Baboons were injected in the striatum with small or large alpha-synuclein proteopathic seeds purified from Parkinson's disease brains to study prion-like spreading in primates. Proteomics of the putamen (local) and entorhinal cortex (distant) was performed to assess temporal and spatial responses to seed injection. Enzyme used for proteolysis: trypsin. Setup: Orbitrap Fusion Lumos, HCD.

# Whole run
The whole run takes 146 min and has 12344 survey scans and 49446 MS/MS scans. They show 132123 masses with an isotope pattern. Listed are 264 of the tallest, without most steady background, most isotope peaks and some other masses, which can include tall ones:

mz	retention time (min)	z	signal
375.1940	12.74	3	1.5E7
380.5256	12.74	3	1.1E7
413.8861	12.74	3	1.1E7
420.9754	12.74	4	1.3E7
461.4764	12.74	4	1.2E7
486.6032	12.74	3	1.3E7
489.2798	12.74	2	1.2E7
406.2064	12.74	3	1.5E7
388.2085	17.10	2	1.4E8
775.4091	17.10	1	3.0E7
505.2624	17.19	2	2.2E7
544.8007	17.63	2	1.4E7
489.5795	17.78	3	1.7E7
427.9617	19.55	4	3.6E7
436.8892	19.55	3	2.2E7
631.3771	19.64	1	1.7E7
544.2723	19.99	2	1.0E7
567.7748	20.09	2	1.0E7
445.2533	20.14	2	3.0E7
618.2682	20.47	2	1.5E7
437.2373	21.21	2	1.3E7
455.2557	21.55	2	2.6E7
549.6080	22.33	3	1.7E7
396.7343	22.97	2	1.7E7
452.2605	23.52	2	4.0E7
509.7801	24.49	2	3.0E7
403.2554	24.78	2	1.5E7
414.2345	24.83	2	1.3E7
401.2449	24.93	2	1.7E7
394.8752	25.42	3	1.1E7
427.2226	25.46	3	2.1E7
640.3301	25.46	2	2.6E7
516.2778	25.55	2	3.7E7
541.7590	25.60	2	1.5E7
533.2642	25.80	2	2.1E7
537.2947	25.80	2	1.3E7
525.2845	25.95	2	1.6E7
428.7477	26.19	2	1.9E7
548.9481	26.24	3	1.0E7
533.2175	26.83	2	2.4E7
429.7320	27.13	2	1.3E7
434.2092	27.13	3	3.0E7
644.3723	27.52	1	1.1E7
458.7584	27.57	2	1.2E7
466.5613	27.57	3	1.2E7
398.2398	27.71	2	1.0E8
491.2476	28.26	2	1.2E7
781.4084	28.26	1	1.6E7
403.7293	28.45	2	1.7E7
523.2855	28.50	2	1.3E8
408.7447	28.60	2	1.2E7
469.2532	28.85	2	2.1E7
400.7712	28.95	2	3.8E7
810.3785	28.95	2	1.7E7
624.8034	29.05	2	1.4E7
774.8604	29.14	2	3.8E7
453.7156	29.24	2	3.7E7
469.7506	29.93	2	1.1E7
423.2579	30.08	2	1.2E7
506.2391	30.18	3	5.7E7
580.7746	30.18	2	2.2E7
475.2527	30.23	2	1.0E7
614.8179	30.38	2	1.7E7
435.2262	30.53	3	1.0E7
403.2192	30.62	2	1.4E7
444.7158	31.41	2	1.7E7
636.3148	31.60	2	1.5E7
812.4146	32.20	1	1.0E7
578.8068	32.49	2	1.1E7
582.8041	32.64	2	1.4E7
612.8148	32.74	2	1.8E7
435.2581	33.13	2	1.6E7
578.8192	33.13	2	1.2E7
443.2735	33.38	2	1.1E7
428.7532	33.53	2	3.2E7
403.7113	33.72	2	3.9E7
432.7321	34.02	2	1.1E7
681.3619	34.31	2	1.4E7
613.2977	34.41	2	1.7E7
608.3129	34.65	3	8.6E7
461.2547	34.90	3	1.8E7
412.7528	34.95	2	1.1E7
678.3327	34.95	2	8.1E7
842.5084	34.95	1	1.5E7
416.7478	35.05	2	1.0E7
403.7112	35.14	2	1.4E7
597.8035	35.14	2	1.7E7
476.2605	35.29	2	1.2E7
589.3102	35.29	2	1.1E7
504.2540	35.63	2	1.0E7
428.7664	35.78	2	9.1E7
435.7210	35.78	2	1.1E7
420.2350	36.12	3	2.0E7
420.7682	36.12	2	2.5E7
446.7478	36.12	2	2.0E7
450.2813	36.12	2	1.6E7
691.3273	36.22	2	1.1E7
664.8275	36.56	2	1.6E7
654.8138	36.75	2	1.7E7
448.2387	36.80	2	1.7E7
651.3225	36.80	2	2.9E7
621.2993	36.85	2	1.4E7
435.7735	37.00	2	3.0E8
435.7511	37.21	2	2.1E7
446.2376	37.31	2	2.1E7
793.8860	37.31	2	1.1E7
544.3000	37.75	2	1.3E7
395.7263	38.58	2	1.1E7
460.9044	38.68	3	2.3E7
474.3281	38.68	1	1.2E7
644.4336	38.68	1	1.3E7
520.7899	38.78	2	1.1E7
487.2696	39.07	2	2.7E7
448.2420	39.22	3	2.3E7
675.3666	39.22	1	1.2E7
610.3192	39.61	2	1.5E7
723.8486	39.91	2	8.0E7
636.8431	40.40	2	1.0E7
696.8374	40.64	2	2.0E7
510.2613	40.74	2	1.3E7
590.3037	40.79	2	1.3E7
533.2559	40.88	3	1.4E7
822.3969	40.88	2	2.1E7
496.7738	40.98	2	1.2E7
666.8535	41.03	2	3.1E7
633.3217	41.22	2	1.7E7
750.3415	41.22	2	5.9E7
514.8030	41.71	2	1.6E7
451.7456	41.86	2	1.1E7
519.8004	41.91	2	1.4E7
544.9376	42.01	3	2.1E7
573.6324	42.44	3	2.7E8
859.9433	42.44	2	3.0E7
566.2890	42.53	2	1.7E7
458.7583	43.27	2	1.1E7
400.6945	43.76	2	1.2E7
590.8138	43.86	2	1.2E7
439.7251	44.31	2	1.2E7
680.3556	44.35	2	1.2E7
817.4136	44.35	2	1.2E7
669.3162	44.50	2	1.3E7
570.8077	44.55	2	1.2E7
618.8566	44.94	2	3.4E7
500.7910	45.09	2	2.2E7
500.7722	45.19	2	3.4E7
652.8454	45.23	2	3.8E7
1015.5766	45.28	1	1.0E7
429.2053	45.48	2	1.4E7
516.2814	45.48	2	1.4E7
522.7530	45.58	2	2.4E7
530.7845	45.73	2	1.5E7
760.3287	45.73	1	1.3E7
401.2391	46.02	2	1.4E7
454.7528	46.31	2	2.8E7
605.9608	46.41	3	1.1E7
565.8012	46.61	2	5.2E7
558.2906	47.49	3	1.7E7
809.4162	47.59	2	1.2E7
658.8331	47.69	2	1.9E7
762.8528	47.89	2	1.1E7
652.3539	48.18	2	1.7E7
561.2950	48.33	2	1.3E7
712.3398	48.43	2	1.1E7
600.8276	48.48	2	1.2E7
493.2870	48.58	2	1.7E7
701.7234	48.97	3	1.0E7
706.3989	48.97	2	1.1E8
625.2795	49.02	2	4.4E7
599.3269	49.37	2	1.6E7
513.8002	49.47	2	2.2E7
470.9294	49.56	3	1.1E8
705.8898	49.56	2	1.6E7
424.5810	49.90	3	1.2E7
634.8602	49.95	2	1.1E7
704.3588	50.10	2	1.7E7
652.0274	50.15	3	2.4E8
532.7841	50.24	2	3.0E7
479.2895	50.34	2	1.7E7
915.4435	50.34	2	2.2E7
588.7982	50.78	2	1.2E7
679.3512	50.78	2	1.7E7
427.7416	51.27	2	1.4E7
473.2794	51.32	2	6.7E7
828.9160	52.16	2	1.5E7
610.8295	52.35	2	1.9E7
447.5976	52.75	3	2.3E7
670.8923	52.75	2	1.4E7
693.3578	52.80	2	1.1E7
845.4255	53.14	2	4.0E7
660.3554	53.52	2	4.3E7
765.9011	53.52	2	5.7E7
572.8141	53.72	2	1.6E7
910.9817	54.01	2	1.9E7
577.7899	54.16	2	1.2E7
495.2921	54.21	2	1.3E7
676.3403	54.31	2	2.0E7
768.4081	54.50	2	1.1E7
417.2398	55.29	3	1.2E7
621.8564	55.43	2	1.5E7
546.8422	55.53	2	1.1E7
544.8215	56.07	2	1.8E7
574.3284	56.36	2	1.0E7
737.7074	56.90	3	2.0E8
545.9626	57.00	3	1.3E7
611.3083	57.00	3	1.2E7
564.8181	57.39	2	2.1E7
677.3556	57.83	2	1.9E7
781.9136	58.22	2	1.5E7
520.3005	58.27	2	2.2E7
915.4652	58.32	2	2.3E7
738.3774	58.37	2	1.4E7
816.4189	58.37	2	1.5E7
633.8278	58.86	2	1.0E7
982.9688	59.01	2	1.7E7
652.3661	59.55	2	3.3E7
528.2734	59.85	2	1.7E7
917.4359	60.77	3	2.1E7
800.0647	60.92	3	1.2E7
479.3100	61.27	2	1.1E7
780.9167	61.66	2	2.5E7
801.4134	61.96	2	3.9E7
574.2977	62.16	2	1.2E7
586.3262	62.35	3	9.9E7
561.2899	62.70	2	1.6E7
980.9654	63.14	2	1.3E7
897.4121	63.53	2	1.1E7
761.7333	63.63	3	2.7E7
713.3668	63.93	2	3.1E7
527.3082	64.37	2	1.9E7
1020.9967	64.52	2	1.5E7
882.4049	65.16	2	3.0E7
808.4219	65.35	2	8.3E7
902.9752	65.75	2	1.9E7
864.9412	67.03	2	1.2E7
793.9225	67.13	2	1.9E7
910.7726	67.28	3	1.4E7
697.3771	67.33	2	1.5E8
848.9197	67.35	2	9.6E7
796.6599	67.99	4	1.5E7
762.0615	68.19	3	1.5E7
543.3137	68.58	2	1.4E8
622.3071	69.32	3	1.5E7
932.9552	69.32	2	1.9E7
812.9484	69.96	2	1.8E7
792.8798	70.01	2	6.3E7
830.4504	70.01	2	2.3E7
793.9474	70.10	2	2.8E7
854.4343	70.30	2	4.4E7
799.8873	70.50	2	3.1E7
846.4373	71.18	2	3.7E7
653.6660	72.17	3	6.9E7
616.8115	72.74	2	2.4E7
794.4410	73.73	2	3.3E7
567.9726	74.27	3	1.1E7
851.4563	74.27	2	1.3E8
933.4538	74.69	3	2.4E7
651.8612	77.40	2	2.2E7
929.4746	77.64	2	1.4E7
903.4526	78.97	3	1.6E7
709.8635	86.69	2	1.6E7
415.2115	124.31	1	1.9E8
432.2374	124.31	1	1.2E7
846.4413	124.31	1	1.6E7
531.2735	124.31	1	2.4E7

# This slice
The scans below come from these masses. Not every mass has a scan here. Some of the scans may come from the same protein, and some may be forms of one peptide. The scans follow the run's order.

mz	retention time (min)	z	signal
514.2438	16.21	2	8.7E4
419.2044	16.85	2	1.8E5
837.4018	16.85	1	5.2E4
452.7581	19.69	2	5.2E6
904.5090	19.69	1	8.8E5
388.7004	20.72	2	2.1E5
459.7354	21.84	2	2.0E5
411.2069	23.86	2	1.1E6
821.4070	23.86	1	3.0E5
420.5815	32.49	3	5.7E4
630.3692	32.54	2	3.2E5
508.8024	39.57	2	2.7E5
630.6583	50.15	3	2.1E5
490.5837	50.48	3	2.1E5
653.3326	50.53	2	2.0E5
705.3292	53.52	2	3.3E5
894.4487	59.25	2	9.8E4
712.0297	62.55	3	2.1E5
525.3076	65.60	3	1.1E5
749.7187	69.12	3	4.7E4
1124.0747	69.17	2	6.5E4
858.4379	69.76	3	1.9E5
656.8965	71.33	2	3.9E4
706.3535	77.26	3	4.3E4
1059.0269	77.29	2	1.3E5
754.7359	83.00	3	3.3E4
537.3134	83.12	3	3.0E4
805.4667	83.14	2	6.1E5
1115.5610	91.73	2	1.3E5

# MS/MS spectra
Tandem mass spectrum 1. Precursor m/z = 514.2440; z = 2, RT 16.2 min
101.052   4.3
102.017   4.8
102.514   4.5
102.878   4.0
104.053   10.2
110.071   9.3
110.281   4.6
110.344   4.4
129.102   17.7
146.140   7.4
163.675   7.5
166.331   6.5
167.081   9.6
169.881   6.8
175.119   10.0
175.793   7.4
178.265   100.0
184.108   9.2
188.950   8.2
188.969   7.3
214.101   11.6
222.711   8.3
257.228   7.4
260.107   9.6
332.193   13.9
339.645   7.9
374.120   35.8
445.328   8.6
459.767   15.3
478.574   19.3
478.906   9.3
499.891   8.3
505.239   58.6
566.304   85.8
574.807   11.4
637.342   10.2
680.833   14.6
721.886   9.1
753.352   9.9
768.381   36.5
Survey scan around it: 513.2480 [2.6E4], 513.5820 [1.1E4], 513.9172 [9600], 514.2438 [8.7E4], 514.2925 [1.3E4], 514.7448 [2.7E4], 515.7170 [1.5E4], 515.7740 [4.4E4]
Likeliest peptide: QMMAPHNAK
Conf.: 98%
What each peak is:
m/z 332.19: y3
m/z 566.30: y5
m/z 637.34: y6
m/z 768.38: y7
m/z 260.11: b2
m/z 129.10: y1-H2O
m/z 374.12: b3-NH3
m/z 339.65: b6-H2O++
m/z 505.24: p-H2O++
m/z 104.05: imm(M)
m/z 110.07: imm(H)

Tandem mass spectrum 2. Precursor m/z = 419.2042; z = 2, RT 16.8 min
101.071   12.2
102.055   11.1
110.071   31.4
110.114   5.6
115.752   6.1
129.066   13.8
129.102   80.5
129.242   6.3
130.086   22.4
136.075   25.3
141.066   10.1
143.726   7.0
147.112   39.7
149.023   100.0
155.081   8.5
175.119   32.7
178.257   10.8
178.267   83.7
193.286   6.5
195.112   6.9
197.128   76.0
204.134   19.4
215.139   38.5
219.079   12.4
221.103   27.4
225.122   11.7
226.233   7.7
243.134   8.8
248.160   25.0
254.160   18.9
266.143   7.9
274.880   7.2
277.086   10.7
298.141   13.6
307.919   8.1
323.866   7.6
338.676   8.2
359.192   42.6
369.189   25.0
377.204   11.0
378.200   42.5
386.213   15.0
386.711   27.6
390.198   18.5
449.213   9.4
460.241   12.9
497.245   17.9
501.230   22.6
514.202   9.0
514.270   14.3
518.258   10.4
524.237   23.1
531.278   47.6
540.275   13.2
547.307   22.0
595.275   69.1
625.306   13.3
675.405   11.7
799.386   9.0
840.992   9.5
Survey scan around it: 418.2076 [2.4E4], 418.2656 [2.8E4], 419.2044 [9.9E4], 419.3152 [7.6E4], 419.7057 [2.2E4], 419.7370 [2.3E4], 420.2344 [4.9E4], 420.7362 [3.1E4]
Likeliest peptide: ELAM[+15.9949]ETK
Conf.: 99%
What each peak is:
m/z 147.11: y1
m/z 248.16: y2
m/z 377.20: y3
m/z 524.24: y4
m/z 595.28: y5
m/z 298.14: y5++
m/z 243.13: b2
m/z 129.10: y1-H2O
m/z 130.09: y1-NH3
m/z 359.19: y3-H2O
m/z 460.24: y4-CH4SO
m/z 531.28: y5-CH4SO
m/z 266.14: y5-CH4SO++
m/z 225.12: b2-H2O
m/z 102.06: a1
m/z 215.14: a2

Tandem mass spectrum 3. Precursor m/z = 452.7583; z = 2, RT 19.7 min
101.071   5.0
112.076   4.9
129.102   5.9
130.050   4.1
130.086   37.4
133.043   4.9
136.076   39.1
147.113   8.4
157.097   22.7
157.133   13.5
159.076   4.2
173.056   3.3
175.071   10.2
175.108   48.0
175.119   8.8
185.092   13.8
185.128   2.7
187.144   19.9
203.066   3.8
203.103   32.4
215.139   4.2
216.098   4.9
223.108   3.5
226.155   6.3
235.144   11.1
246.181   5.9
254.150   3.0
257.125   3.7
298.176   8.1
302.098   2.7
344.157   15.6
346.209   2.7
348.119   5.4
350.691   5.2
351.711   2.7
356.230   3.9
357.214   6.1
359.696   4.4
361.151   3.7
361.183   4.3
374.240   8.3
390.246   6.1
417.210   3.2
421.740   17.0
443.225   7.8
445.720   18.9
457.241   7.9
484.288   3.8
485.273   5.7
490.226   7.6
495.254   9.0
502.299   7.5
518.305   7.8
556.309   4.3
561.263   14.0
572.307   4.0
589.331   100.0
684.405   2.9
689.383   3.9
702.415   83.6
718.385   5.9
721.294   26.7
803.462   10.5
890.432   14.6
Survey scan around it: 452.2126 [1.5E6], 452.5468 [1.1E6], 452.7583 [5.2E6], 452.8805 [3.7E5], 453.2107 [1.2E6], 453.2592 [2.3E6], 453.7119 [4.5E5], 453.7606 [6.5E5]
Likeliest peptide: TTISQQVK
Conf.: 99%
What each peak is:
m/z 147.11: y1
m/z 246.18: y2
m/z 374.24: y3
m/z 502.30: y4
m/z 589.33: y5
m/z 702.42: y6
m/z 351.71: y6++
m/z 803.46: y7
m/z 203.10: b2
m/z 129.10: y1-H2O
m/z 130.09: y1-NH3
m/z 356.23: y3-H2O
m/z 357.21: y3-NH3
m/z 484.29: y4-H2O
m/z 485.27: y4-NH3
m/z 572.31: y5-NH3
m/z 684.41: y6-H2O
m/z 185.09: b2-H2O
m/z 298.18: b3-H2O
m/z 175.11: a2
m/z 187.14: int(TI-CO)
m/z 215.14: int(TI)
m/z 216.10: int(SQ)
m/z 257.13: int(QQ)
m/z 344.16: int(SQQ)
m/z 443.23: int(SQQV)
m/z 457.24: int(ISQQ)
m/z 101.07: imm(Q)
Likely interfering peptide: ALC[+57.0215]AEADR, 2+, precursor 453.21. Ions: y1 175.12, b2 185.13, y3 361.18, y4 490.23, y5 561.26, y6 721.29

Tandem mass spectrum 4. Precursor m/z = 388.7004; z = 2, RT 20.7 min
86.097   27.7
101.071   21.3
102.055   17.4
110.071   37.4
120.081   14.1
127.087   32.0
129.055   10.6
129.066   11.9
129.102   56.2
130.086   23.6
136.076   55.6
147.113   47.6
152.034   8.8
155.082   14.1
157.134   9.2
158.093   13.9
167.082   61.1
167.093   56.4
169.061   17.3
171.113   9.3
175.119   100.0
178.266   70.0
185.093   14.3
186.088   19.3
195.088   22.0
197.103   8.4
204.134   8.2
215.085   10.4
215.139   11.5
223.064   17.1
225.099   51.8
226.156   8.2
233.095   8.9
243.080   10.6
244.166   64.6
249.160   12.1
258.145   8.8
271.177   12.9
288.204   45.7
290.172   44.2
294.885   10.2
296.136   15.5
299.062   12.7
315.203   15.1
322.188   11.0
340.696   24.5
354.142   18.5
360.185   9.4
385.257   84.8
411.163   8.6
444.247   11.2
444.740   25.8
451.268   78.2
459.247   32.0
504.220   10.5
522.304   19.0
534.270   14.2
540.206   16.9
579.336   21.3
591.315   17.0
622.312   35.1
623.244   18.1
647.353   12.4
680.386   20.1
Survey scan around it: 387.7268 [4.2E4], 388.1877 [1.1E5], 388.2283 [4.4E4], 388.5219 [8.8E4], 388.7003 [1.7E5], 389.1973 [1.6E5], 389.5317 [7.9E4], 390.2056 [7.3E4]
Likeliest peptide: GQEFAPK
Conf.: 90%
What each peak is:
m/z 147.11: y1
m/z 244.17: y2
m/z 315.20: y3
m/z 591.32: y5
m/z 186.09: b2
m/z 129.10: y1-H2O
m/z 130.09: y1-NH3
m/z 226.16: y2-H2O
m/z 169.06: b2-NH3
m/z 158.09: a2
m/z 101.07: imm(Q)
m/z 102.06: imm(E)
m/z 120.08: imm(F)

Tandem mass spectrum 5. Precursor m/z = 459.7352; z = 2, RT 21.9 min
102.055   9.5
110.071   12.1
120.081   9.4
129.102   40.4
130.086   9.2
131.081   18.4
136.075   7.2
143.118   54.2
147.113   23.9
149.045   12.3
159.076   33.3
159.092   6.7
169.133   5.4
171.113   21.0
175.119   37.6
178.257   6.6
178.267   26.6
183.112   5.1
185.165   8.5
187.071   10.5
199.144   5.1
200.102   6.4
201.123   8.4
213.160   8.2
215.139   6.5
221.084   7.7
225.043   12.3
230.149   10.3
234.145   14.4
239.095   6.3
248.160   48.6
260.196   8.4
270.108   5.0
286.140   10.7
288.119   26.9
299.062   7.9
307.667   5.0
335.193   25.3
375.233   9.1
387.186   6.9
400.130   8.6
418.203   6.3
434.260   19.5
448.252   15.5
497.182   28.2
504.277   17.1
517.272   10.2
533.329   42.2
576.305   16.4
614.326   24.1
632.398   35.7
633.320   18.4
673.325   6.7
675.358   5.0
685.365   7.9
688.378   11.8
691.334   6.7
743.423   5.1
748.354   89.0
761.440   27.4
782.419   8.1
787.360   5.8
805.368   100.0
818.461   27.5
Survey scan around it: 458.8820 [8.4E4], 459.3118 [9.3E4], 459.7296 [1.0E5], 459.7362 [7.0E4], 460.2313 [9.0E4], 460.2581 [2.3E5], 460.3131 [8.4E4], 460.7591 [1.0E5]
Likeliest peptide: GLGDQSVSR
Conf.: 99%
What each peak is:
m/z 175.12: y1
m/z 448.25: y4
m/z 576.31: y5
m/z 691.33: y6
m/z 748.35: y7
m/z 171.11: b2
m/z 673.33: y6-H2O
m/z 143.12: a2
m/z 286.14: int(LGD)
Likely interfering peptide: TGEVVVTSK, 2+, precursor 460.26. Ions: y1 147.11, b2 159.08, y2 234.15, b3 288.12, y3 335.19, b4 387.19, y4 434.26, y5 533.33, y6 632.40, y7 761.44, y8 818.46

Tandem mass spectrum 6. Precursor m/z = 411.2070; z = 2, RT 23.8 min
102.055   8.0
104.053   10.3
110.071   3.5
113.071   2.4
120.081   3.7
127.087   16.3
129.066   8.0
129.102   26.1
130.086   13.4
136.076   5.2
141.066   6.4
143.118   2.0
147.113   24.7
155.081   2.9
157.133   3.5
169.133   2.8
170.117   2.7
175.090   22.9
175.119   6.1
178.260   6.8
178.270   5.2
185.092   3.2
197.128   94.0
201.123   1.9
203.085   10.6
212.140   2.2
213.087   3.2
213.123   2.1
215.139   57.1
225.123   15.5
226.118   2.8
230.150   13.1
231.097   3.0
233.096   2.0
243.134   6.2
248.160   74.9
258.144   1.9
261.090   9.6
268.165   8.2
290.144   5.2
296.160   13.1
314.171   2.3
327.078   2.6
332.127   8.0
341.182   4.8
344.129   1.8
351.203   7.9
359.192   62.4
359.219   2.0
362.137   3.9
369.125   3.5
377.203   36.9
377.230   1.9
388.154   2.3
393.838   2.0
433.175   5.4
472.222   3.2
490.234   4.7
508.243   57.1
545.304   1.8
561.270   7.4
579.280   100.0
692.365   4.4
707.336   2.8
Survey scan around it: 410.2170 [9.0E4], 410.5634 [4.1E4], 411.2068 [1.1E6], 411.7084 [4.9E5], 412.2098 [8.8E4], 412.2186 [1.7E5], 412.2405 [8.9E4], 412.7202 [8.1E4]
Against scan 2, this peptide measures about 15.99 Da lighter. Shared peaks include that scan's b2, y1, y2 and y3. Shifted by that mass, divided by the ion's charge: that scan's y4 to 508.24, y5 to 579.28, y5++ to 290.14.
Likeliest peptide: ELAMETK
Conf.: 99%
What each peak is:
m/z 147.11: y1
m/z 248.16: y2
m/z 377.20: y3
m/z 508.24: y4
m/z 579.28: y5
m/z 290.14: y5++
m/z 692.37: y6
m/z 243.13: b2
m/z 314.17: b3
m/z 129.10: y1-H2O
m/z 130.09: y1-NH3
m/z 230.15: y2-H2O
m/z 359.19: y3-H2O
m/z 490.23: y4-H2O
m/z 561.27: y5-H2O
m/z 225.12: b2-H2O
m/z 296.16: b3-H2O
m/z 102.06: a1
m/z 215.14: a2
m/z 175.09: int(AM-CO)
m/z 203.09: int(AM)
m/z 213.09: int(ET-H2O)
m/z 231.10: int(ET)
m/z 233.10: int(ME-CO)
m/z 261.09: int(ME)
m/z 332.13: int(AME)
m/z 344.13: int(MET-H2O)
m/z 362.14: int(MET)
m/z 433.18: int(AMET)
m/z 104.05: imm(M)

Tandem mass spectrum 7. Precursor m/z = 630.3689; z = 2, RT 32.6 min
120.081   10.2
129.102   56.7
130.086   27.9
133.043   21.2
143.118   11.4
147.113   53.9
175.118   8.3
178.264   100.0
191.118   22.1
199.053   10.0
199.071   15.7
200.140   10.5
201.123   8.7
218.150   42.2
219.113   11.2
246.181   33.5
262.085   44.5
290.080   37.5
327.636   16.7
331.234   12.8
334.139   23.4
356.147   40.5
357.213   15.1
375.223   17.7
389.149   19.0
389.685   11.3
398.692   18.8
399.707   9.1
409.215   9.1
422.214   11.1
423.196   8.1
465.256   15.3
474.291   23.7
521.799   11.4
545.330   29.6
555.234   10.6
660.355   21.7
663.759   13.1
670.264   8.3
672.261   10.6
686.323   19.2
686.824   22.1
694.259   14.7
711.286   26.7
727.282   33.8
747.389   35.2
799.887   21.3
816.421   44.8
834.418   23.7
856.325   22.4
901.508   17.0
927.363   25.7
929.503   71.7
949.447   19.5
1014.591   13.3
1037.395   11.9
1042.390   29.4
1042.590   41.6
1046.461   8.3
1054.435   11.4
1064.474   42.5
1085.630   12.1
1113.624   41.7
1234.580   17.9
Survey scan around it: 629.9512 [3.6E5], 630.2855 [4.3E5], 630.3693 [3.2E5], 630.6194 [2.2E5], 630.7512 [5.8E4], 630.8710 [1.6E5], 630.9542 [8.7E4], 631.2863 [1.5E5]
Likeliest peptide: SRLETTQLLAK
Conf.: 90%
What each peak is:
m/z 147.11: y1
m/z 218.15: y2
m/z 331.23: y3
m/z 816.42: b7
m/z 929.50: b8
m/z 465.26: b8++
m/z 1042.59: b9
m/z 521.80: b9++
m/z 1113.62: b10
m/z 129.10: y1-H2O
m/z 130.09: y1-NH3
m/z 200.14: y2-H2O
m/z 201.12: y2-NH3
m/z 399.71: b7-H2O++
m/z 901.51: a8
m/z 1014.59: a9
m/z 1085.63: a10
Likely interfering peptide: C[+57.0215]EVQHGIDDSSDAVEVK, 3+, precursor 629.95. Ions: y2 246.18, b2 290.08, y3 375.22, b3 389.15, y4 474.29, y5 545.33, y6 660.36, b6 711.29, y7 747.39, y8 834.42, y9 949.45, y10 1064.47, y12 1234.58

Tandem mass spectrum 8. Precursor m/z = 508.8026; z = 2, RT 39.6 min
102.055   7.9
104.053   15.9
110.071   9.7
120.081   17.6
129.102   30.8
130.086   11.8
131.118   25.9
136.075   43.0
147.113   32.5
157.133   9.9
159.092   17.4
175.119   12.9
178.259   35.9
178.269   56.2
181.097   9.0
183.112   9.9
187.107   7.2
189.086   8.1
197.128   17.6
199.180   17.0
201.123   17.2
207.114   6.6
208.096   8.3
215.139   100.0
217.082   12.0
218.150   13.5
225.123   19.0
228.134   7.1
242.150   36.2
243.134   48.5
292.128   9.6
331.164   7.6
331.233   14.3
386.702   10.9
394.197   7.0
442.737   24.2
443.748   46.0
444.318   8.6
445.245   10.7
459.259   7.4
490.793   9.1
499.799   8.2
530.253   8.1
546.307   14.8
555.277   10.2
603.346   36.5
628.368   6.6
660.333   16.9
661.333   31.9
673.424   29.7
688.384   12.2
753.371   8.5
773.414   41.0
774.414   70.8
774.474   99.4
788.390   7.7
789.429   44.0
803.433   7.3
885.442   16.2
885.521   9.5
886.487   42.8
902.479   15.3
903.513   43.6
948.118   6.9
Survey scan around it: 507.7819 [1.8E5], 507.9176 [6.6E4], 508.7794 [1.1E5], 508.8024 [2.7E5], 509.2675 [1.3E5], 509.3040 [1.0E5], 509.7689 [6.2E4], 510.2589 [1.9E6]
Against scan 7, the neutral mass is about 243.13 Da lighter. The peaks in common include scan 7's y1, y2 and y3.
Likeliest peptide: LETTQLLAK
Conf.: 99%
What each peak is:
m/z 147.11: y1
m/z 218.15: y2
m/z 331.23: y3
m/z 444.32: y4
m/z 673.42: y6
m/z 774.47: y7
m/z 903.51: y8
m/z 243.13: b2
m/z 129.10: y1-H2O
m/z 130.09: y1-NH3
m/z 201.12: y2-NH3
m/z 886.49: y8-NH3
m/z 443.75: y8-NH3++
m/z 225.12: b2-H2O
m/z 555.28: b5-H2O
m/z 215.14: a2
m/z 499.80: p-H2O++
m/z 331.16: int(TTQ)
m/z 102.06: imm(E)

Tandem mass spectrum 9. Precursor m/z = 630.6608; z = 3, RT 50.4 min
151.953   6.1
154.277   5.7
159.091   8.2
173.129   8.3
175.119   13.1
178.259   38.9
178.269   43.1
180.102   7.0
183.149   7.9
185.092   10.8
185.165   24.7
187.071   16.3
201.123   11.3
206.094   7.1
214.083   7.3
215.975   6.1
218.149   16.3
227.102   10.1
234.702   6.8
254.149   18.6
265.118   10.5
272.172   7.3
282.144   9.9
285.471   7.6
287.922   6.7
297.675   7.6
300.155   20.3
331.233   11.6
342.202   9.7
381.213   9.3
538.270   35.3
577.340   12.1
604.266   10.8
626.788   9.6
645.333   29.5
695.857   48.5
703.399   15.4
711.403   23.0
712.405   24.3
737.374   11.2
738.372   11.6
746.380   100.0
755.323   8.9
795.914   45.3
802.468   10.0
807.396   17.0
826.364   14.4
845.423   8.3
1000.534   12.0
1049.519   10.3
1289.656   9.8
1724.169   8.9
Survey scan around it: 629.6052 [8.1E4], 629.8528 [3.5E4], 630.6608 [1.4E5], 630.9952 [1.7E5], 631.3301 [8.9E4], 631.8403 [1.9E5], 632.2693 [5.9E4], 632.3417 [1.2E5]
Likeliest peptide: EGIVTTTEQEVKEDIAK
Conf.: 99%
What each peak is:
m/z 218.15: y2
m/z 331.23: y3
m/z 703.40: y6
m/z 802.47: y7
m/z 1289.66: y11
m/z 645.33: y11++
m/z 695.86: y12++
m/z 746.38: y13++
m/z 795.91: y14++
m/z 187.07: b2
m/z 300.16: b3
m/z 201.12: y2-NH3
m/z 737.37: y13-H2O++
m/z 282.14: b3-H2O
m/z 381.21: b4-H2O

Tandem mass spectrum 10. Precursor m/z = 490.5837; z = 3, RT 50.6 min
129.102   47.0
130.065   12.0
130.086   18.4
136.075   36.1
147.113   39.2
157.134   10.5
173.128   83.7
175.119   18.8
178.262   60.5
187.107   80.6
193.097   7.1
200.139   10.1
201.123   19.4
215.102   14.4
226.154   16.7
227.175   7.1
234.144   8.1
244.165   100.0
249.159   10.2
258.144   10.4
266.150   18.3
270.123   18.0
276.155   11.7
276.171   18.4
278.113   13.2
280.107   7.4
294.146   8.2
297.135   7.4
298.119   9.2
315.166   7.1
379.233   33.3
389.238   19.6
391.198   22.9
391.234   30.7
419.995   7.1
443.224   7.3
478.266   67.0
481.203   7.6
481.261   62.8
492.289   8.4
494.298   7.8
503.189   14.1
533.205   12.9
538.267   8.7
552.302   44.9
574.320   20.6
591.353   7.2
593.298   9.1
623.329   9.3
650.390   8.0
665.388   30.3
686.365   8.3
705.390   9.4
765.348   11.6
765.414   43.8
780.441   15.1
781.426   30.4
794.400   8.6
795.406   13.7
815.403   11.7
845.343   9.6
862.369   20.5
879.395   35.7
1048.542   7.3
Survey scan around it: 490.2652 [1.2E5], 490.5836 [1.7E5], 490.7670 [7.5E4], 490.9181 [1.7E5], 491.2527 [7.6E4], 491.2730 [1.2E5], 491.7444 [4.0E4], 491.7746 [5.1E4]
Likeliest peptide: NGIHDLDNISFPK
Conf.: 99%
What each peak is:
m/z 147.11: y1
m/z 244.17: y2
m/z 391.23: y3
m/z 478.27: y4
m/z 591.35: y5
m/z 705.39: y6
m/z 593.30: y10++
m/z 765.35: b7
m/z 879.40: b8
m/z 129.10: y1-H2O
m/z 130.09: y1-NH3
m/z 226.15: y2-H2O
m/z 574.32: y5-NH3
m/z 862.37: b8-NH3
m/z 315.17: int(NIS)
m/z 481.20: int(HDLD)

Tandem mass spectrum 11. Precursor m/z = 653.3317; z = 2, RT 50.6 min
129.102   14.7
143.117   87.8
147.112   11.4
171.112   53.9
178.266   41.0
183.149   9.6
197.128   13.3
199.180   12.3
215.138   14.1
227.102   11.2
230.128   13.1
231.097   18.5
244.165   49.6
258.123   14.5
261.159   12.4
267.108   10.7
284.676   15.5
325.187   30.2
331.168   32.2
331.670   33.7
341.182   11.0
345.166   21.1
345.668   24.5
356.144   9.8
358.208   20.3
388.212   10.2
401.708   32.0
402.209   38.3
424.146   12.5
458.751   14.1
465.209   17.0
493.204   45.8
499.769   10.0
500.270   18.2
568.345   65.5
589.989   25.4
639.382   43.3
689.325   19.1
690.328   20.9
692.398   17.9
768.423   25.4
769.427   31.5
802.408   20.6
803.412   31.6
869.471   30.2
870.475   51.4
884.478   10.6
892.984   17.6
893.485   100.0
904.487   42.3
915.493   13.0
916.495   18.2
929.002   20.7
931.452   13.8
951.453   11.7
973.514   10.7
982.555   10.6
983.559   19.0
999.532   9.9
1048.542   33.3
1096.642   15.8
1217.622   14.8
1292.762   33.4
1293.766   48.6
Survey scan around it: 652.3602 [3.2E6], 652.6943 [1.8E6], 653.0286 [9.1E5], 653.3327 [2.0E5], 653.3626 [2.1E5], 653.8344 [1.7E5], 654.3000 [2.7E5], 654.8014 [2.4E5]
Likeliest peptide: AWGSPYIQEVR
Conf.: 60%
What each peak is:
m/z 904.49: y7
m/z 1048.54: y9
m/z 258.12: b2
m/z 973.51: y8-H2O
m/z 230.13: a2
Likely interfering peptide: VAPEEHPVLLTEAPLNPK, 3+, precursor 652.03. Ions: y1 147.11, b2 171.11, y2 244.17, y3 358.21, y5 568.35, y6 639.38, y7 768.42, y8 869.47, y9 982.56

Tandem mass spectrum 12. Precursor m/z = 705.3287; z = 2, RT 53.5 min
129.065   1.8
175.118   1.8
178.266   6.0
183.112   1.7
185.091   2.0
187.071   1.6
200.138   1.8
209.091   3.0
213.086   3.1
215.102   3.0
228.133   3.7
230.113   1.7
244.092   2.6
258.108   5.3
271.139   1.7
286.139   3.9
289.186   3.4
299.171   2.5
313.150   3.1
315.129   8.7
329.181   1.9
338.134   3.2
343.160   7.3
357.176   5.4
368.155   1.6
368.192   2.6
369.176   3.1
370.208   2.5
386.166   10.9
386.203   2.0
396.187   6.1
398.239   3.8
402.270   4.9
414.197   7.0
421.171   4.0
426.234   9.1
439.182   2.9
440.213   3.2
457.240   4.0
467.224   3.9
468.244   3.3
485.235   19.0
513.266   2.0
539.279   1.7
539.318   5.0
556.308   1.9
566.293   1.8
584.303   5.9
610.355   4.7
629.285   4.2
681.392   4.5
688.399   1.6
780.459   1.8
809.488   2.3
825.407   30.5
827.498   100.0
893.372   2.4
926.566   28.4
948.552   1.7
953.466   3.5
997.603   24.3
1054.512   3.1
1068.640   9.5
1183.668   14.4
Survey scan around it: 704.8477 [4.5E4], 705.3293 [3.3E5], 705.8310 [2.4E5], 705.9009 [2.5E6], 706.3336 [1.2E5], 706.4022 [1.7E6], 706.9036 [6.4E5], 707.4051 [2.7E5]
Likeliest peptide: EPETQPVC[+57.0215]FFR
Conf.: 90%
What each peak is:
m/z 175.12: y1
m/z 629.29: y4
m/z 825.41: y6
m/z 953.47: y7
m/z 1054.51: y8
m/z 209.09: b2-H2O
m/z 338.13: b3-H2O
m/z 439.18: b4-H2O
Likely interfering peptide: GAVDAAVPTNIIAAK, 2+, precursor 705.90. Ions: b2 129.07, b3 228.13, y3 289.19, b4 343.16, y4 402.27, b5 414.20, b6 485.24, b7 584.30, y8 827.50, y9 926.57, y10 997.60, y11 1068.64, y12 1183.67

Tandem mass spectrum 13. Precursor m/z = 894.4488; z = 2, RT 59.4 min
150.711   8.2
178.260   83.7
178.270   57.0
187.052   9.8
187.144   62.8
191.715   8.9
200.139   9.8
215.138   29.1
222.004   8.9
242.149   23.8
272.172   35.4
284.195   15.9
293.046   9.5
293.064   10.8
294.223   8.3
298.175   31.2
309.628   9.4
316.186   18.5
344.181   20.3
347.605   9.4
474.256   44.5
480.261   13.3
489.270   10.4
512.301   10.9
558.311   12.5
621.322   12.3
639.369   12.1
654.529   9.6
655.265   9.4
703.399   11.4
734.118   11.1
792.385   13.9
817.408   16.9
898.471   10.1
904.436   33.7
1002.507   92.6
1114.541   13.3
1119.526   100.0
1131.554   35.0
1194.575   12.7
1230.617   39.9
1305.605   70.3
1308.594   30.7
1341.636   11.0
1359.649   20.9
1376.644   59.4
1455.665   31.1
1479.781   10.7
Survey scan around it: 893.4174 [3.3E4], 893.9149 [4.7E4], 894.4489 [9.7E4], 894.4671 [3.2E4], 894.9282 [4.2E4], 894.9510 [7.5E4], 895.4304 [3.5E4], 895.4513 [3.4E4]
Likeliest peptide: GLLQAWSQSSTEEVPR
Conf.: 90%
What each peak is:
m/z 272.17: y2
m/z 817.41: y7
m/z 904.44: y8
m/z 1119.53: y10
m/z 1305.61: y11
m/z 1376.64: y12
m/z 284.20: b3
Likely interfering peptide: TITLEVEPSDTIENVK, 2+, precursor 894.46. Ions: b2 215.14, b3 316.19, y4 489.27, b5 558.31, y6 703.40, y9 1002.51, y10 1131.55, y11 1230.62

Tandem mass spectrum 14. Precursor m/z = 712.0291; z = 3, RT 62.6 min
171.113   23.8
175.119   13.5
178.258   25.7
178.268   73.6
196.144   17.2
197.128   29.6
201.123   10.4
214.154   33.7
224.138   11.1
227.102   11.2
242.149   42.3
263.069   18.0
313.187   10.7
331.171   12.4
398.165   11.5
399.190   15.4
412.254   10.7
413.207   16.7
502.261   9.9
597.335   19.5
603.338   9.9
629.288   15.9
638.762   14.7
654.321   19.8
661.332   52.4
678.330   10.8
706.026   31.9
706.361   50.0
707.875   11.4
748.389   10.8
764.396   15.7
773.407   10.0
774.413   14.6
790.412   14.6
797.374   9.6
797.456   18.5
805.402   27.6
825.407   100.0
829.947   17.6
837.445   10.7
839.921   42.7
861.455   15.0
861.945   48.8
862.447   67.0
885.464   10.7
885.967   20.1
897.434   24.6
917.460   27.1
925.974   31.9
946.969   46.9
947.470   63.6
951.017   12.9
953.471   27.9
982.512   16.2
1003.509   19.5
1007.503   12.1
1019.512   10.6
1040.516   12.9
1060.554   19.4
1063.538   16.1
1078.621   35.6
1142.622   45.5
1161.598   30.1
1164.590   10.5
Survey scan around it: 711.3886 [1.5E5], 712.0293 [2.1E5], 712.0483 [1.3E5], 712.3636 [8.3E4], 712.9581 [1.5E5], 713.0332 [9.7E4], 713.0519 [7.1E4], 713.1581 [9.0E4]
Relative to scan 12, the neutral mass is about 724.42 Da heavier. The peaks in common include scan 12's y1, y4, y6 and y7.
Likeliest peptide: QLVDIREPETQPVC[+57.0215]FFR
Conf.: 99%
What each peak is:
m/z 175.12: y1
m/z 629.29: y4
m/z 825.41: y6
m/z 413.21: y6++
m/z 953.47: y7
m/z 839.92: y13++
m/z 897.43: y14++
m/z 946.97: y15++
m/z 1003.51: y16++
m/z 242.15: b2
m/z 224.14: b2-H2O
m/z 837.45: b7-NH3
m/z 1063.54: b9-NH3
m/z 1164.59: b10-NH3
m/z 214.15: a2
m/z 706.03: p-H2O+++
m/z 706.36: p-NH3+++
m/z 947.47: y15++ isotope

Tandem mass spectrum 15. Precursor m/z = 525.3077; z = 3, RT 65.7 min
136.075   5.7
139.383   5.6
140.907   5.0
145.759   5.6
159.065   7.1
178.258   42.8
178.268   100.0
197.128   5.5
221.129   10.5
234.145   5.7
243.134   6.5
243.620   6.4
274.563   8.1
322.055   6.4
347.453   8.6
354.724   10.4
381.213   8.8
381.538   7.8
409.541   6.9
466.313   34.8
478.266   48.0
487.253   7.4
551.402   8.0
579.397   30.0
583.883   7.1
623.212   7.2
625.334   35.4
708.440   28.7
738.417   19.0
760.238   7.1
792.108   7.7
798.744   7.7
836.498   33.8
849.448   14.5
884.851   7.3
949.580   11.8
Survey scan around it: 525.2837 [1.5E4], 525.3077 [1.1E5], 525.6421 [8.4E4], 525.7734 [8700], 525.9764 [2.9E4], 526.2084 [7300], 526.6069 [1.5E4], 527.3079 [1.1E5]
Likeliest peptide: IRPVIEQIFPFSK
Conf.: 99%
What each peak is:
m/z 234.15: y2
m/z 381.21: y3
m/z 478.27: y4
m/z 625.33: y5
m/z 738.42: y6
m/z 466.31: b4
m/z 579.40: b5
m/z 708.44: b6
m/z 354.72: b6++
m/z 836.50: b7
m/z 949.58: b8
m/z 849.45: y7-NH3
m/z 551.40: a5
m/z 197.13: int(PV)
m/z 243.13: int(IE)

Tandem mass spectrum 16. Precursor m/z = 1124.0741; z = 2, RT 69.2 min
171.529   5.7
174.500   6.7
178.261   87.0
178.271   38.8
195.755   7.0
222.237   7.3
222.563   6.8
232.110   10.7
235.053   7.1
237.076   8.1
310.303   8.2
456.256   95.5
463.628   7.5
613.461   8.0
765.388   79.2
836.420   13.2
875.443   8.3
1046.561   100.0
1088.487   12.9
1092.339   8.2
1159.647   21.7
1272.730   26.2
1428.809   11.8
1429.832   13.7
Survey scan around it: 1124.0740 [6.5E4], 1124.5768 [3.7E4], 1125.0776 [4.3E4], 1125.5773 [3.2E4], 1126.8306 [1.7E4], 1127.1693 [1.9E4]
Likeliest peptide: C[+57.0215]VGSGGATEGVLLPLAPPDPSPR
Conf.: 90%
What each peak is:
m/z 456.26: y4
m/z 765.39: y7
m/z 836.42: y8
m/z 1046.56: y10
m/z 1159.65: y11
m/z 1272.73: y12
m/z 1428.81: y14
m/z 232.11: a2

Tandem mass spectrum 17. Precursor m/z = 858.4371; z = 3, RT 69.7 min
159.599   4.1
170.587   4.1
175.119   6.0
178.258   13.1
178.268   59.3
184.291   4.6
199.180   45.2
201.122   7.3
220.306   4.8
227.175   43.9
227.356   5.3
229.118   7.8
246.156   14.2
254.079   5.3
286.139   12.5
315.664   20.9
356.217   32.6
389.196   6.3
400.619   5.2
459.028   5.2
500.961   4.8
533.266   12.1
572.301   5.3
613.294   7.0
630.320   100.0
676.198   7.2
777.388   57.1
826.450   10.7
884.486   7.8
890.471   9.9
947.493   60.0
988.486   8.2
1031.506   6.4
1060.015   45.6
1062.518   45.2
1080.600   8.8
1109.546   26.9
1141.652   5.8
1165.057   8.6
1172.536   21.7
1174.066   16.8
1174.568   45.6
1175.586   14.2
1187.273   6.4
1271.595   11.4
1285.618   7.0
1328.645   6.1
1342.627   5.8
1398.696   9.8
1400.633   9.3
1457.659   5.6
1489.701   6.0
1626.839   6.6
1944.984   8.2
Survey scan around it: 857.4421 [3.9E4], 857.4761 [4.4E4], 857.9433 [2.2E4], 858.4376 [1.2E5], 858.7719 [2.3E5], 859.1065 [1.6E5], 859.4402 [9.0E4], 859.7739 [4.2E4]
Likeliest peptide: LLEVGSERPVSC[+57.0215]ALDGLFPASEAR
Conf.: 99%
What each peak is:
m/z 175.12: y1
m/z 246.16: y2
m/z 533.27: y5
m/z 630.32: y6
m/z 315.66: y6++
m/z 777.39: y7
m/z 389.20: y7++
m/z 890.47: y8
m/z 947.49: y9
m/z 1062.52: y10
m/z 1031.51: y19++
m/z 1060.02: y20++
m/z 1109.55: y21++
m/z 1174.07: y22++
m/z 227.18: b2
m/z 356.22: b3
m/z 884.49: b8
m/z 1080.60: b10
m/z 1398.70: b13
m/z 613.29: y6-NH3
m/z 1165.06: y22-H2O++
m/z 199.18: a2
m/z 201.12: int(EV-CO)
m/z 229.12: int(EV)
m/z 286.14: int(EVG)
m/z 1174.57: y22++ isotope

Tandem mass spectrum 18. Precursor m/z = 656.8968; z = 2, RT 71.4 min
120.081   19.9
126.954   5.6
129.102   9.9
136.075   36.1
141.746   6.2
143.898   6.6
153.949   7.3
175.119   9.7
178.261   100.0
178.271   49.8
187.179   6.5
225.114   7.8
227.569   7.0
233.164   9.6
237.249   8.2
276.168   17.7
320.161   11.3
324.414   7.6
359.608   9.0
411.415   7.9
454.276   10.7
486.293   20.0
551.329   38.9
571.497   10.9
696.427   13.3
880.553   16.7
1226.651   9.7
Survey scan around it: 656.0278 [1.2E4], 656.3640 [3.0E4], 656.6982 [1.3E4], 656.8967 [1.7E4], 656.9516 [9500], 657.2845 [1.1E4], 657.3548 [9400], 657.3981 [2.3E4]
Likeliest peptide: GVYILAPLPLEK
Conf.: 90%
What each peak is:
m/z 486.29: y4
m/z 696.43: y6
m/z 880.55: y8
m/z 320.16: b3
m/z 129.10: a2
m/z 136.08: imm(Y)

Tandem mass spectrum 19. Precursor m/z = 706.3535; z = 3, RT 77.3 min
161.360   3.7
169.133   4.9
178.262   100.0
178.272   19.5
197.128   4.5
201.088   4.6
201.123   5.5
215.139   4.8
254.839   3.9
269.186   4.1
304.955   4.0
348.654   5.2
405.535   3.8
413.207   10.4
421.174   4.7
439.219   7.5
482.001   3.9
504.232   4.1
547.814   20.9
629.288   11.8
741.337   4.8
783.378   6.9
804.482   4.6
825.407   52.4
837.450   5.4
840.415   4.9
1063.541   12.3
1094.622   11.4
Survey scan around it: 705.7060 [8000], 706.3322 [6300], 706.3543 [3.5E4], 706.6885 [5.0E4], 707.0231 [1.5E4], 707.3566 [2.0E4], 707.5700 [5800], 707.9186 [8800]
Relative to scan 14, this peptide measures about 17.03 Da lighter. Recurring here: scan 14's y4, y6 and y6++.
Likeliest peptide: [-17.0265]-QLVDIREPETQPVC[+57.0215]FFR
Conf.: 90%
What each peak is:
m/z 629.29: y4
m/z 825.41: y6
m/z 413.21: y6++
m/z 783.38: y12++
m/z 439.22: b4
m/z 837.45: b7
m/z 1063.54: b9
m/z 197.13: a2

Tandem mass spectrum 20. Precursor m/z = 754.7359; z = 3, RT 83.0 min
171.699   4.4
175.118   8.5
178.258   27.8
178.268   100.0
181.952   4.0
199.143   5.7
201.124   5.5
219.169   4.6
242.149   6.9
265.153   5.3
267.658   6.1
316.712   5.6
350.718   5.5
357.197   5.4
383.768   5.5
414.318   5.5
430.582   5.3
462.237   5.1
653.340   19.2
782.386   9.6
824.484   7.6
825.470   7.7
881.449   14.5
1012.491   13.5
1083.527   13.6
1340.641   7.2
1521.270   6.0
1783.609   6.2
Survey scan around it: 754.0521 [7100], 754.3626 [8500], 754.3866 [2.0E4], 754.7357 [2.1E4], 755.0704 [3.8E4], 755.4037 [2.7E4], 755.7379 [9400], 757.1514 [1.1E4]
Likeliest peptide: LQEIQLVGGQLAMVEPYAFR
Conf.: 90%
What each peak is:
m/z 175.12: y1
m/z 653.34: y5
m/z 782.39: y6
m/z 881.45: y7
m/z 1012.49: y8
m/z 1083.53: y9
m/z 242.15: b2
m/z 824.48: b7

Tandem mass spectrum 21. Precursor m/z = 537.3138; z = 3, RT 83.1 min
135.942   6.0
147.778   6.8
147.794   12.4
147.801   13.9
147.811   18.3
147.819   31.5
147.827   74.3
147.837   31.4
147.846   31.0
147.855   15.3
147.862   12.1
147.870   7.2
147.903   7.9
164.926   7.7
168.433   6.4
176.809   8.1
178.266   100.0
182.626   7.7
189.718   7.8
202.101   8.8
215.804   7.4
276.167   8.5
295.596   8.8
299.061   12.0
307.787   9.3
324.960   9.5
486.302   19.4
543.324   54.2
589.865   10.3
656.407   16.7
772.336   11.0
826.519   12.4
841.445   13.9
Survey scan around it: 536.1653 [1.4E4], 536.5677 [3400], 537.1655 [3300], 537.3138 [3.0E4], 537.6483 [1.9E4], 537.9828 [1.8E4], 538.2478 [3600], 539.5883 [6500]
Likeliest peptide: SDGGAVLALGLLGPITR
Conf.: 90%
What each peak is:
m/z 276.17: y2
m/z 486.30: y4
m/z 543.32: y5
m/z 656.41: y6
m/z 826.52: y8
m/z 841.45: b10

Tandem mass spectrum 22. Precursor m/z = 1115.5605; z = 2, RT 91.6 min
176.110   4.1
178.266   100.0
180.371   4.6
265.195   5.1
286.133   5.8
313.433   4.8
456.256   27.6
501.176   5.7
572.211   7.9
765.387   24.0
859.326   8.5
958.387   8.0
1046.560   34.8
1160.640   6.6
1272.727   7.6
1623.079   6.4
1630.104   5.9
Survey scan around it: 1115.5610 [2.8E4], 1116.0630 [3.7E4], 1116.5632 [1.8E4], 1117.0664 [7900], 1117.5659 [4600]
Likeliest peptide: C[+39.9949]VGSGGATEGVLLPLAPPDPSPR
Conf.: 35%
What each peak is:
m/z 456.26: y4
m/z 765.39: y7
m/z 1046.56: y10
m/z 1272.73: y12
m/z 501.18: b6
m/z 572.21: b7
m/z 859.33: b10
m/z 958.39: b11

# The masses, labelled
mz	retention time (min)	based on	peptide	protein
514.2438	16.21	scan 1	QMMAPHNAK	ATP6
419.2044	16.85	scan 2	ELAM[+15.9949]ETK	NSF
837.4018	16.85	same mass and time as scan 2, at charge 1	ELAM[+15.9949]ETK	NSF
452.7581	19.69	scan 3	TTISQQVK	NSF
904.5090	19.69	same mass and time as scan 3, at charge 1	TTISQQVK	NSF
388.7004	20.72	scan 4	GQEFAPK	PGAP1
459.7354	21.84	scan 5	GLGDQSVSR	SORBS2
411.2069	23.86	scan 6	ELAMETK	NSF
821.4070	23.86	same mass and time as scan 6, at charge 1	ELAMETK	NSF
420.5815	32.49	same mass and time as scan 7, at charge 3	SRLETTQLLAK	SDR39U1
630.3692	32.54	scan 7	SRLETTQLLAK	SDR39U1
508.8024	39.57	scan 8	LETTQLLAK	SDR39U1
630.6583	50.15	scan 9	EGIVTTTEQEVKEDIAK	TRAP1
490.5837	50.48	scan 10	NGIHDLDNISFPK	PSMB2
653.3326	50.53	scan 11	AWGSPYIQEVR (uncertain)	SORBS2, if the peptide is right
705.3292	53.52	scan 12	EPETQPVC[+57.0215]FFR	ICAM5
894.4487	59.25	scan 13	GLLQAWSQSSTEEVPR	SORBS2
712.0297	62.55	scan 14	QLVDIREPETQPVC[+57.0215]FFR	ICAM5
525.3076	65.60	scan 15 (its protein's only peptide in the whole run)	IRPVIEQIFPFSK	RTN4IP1 (rests on one peptide)
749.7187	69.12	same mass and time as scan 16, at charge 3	C[+57.0215]VGSGGATEGVLLPLAPPDPSPR	ICAM5
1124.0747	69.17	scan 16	C[+57.0215]VGSGGATEGVLLPLAPPDPSPR	ICAM5
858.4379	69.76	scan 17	LLEVGSERPVSC[+57.0215]ALDGLFPASEAR	ICAM5
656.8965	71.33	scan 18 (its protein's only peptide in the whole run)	GVYILAPLPLEK	TGFBRAP1 (rests on one peptide)
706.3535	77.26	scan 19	[-17.0265]-QLVDIREPETQPVC[+57.0215]FFR	ICAM5
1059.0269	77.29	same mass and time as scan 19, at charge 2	[-17.0265]-QLVDIREPETQPVC[+57.0215]FFR	ICAM5
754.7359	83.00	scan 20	LQEIQLVGGQLAMVEPYAFR	LINGO1
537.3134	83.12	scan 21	SDGGAVLALGLLGPITR	ICAM5
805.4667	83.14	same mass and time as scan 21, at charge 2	SDGGAVLALGLLGPITR	ICAM5
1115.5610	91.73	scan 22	C[+39.9949]VGSGGATEGVLLPLAPPDPSPR (only a guess)	ICAM5, if the peptide is right

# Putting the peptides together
- Scans 2, 3 and 6: 2 peptides of Vesicle-fusing ATPase (NSF, A0A096P679, Papio anubis). These scans cover residues 440-446 and 704-711 of its 756 residues.
- Scans 5 and 13: 2 peptides of Sorbin and SH3 domain containing 2 (SORBS2, A0A2I3N7P2, Papio anubis). These scans cover residues 368-376 and 588-603 of its 1190 residues. Scan 11 may belong here too.
- Scans 7 and 8: 2 peptides of Short chain dehydrogenase/reductase family 39U member 1 (SDR39U1, A0A8I5R0S4, Papio anubis). These scans cover residues 83-93 of its 295 residues.
- Scans 12, 14, 16, 17, 19 and 21: 5 peptides of Intercellular adhesion molecule 5 (ICAM5, A0A0A0MUU6, Papio anubis). These scans cover residues 86-102, 238-261, 446-462 and 608-630 of its 924 residues. Scan 22 may belong here too.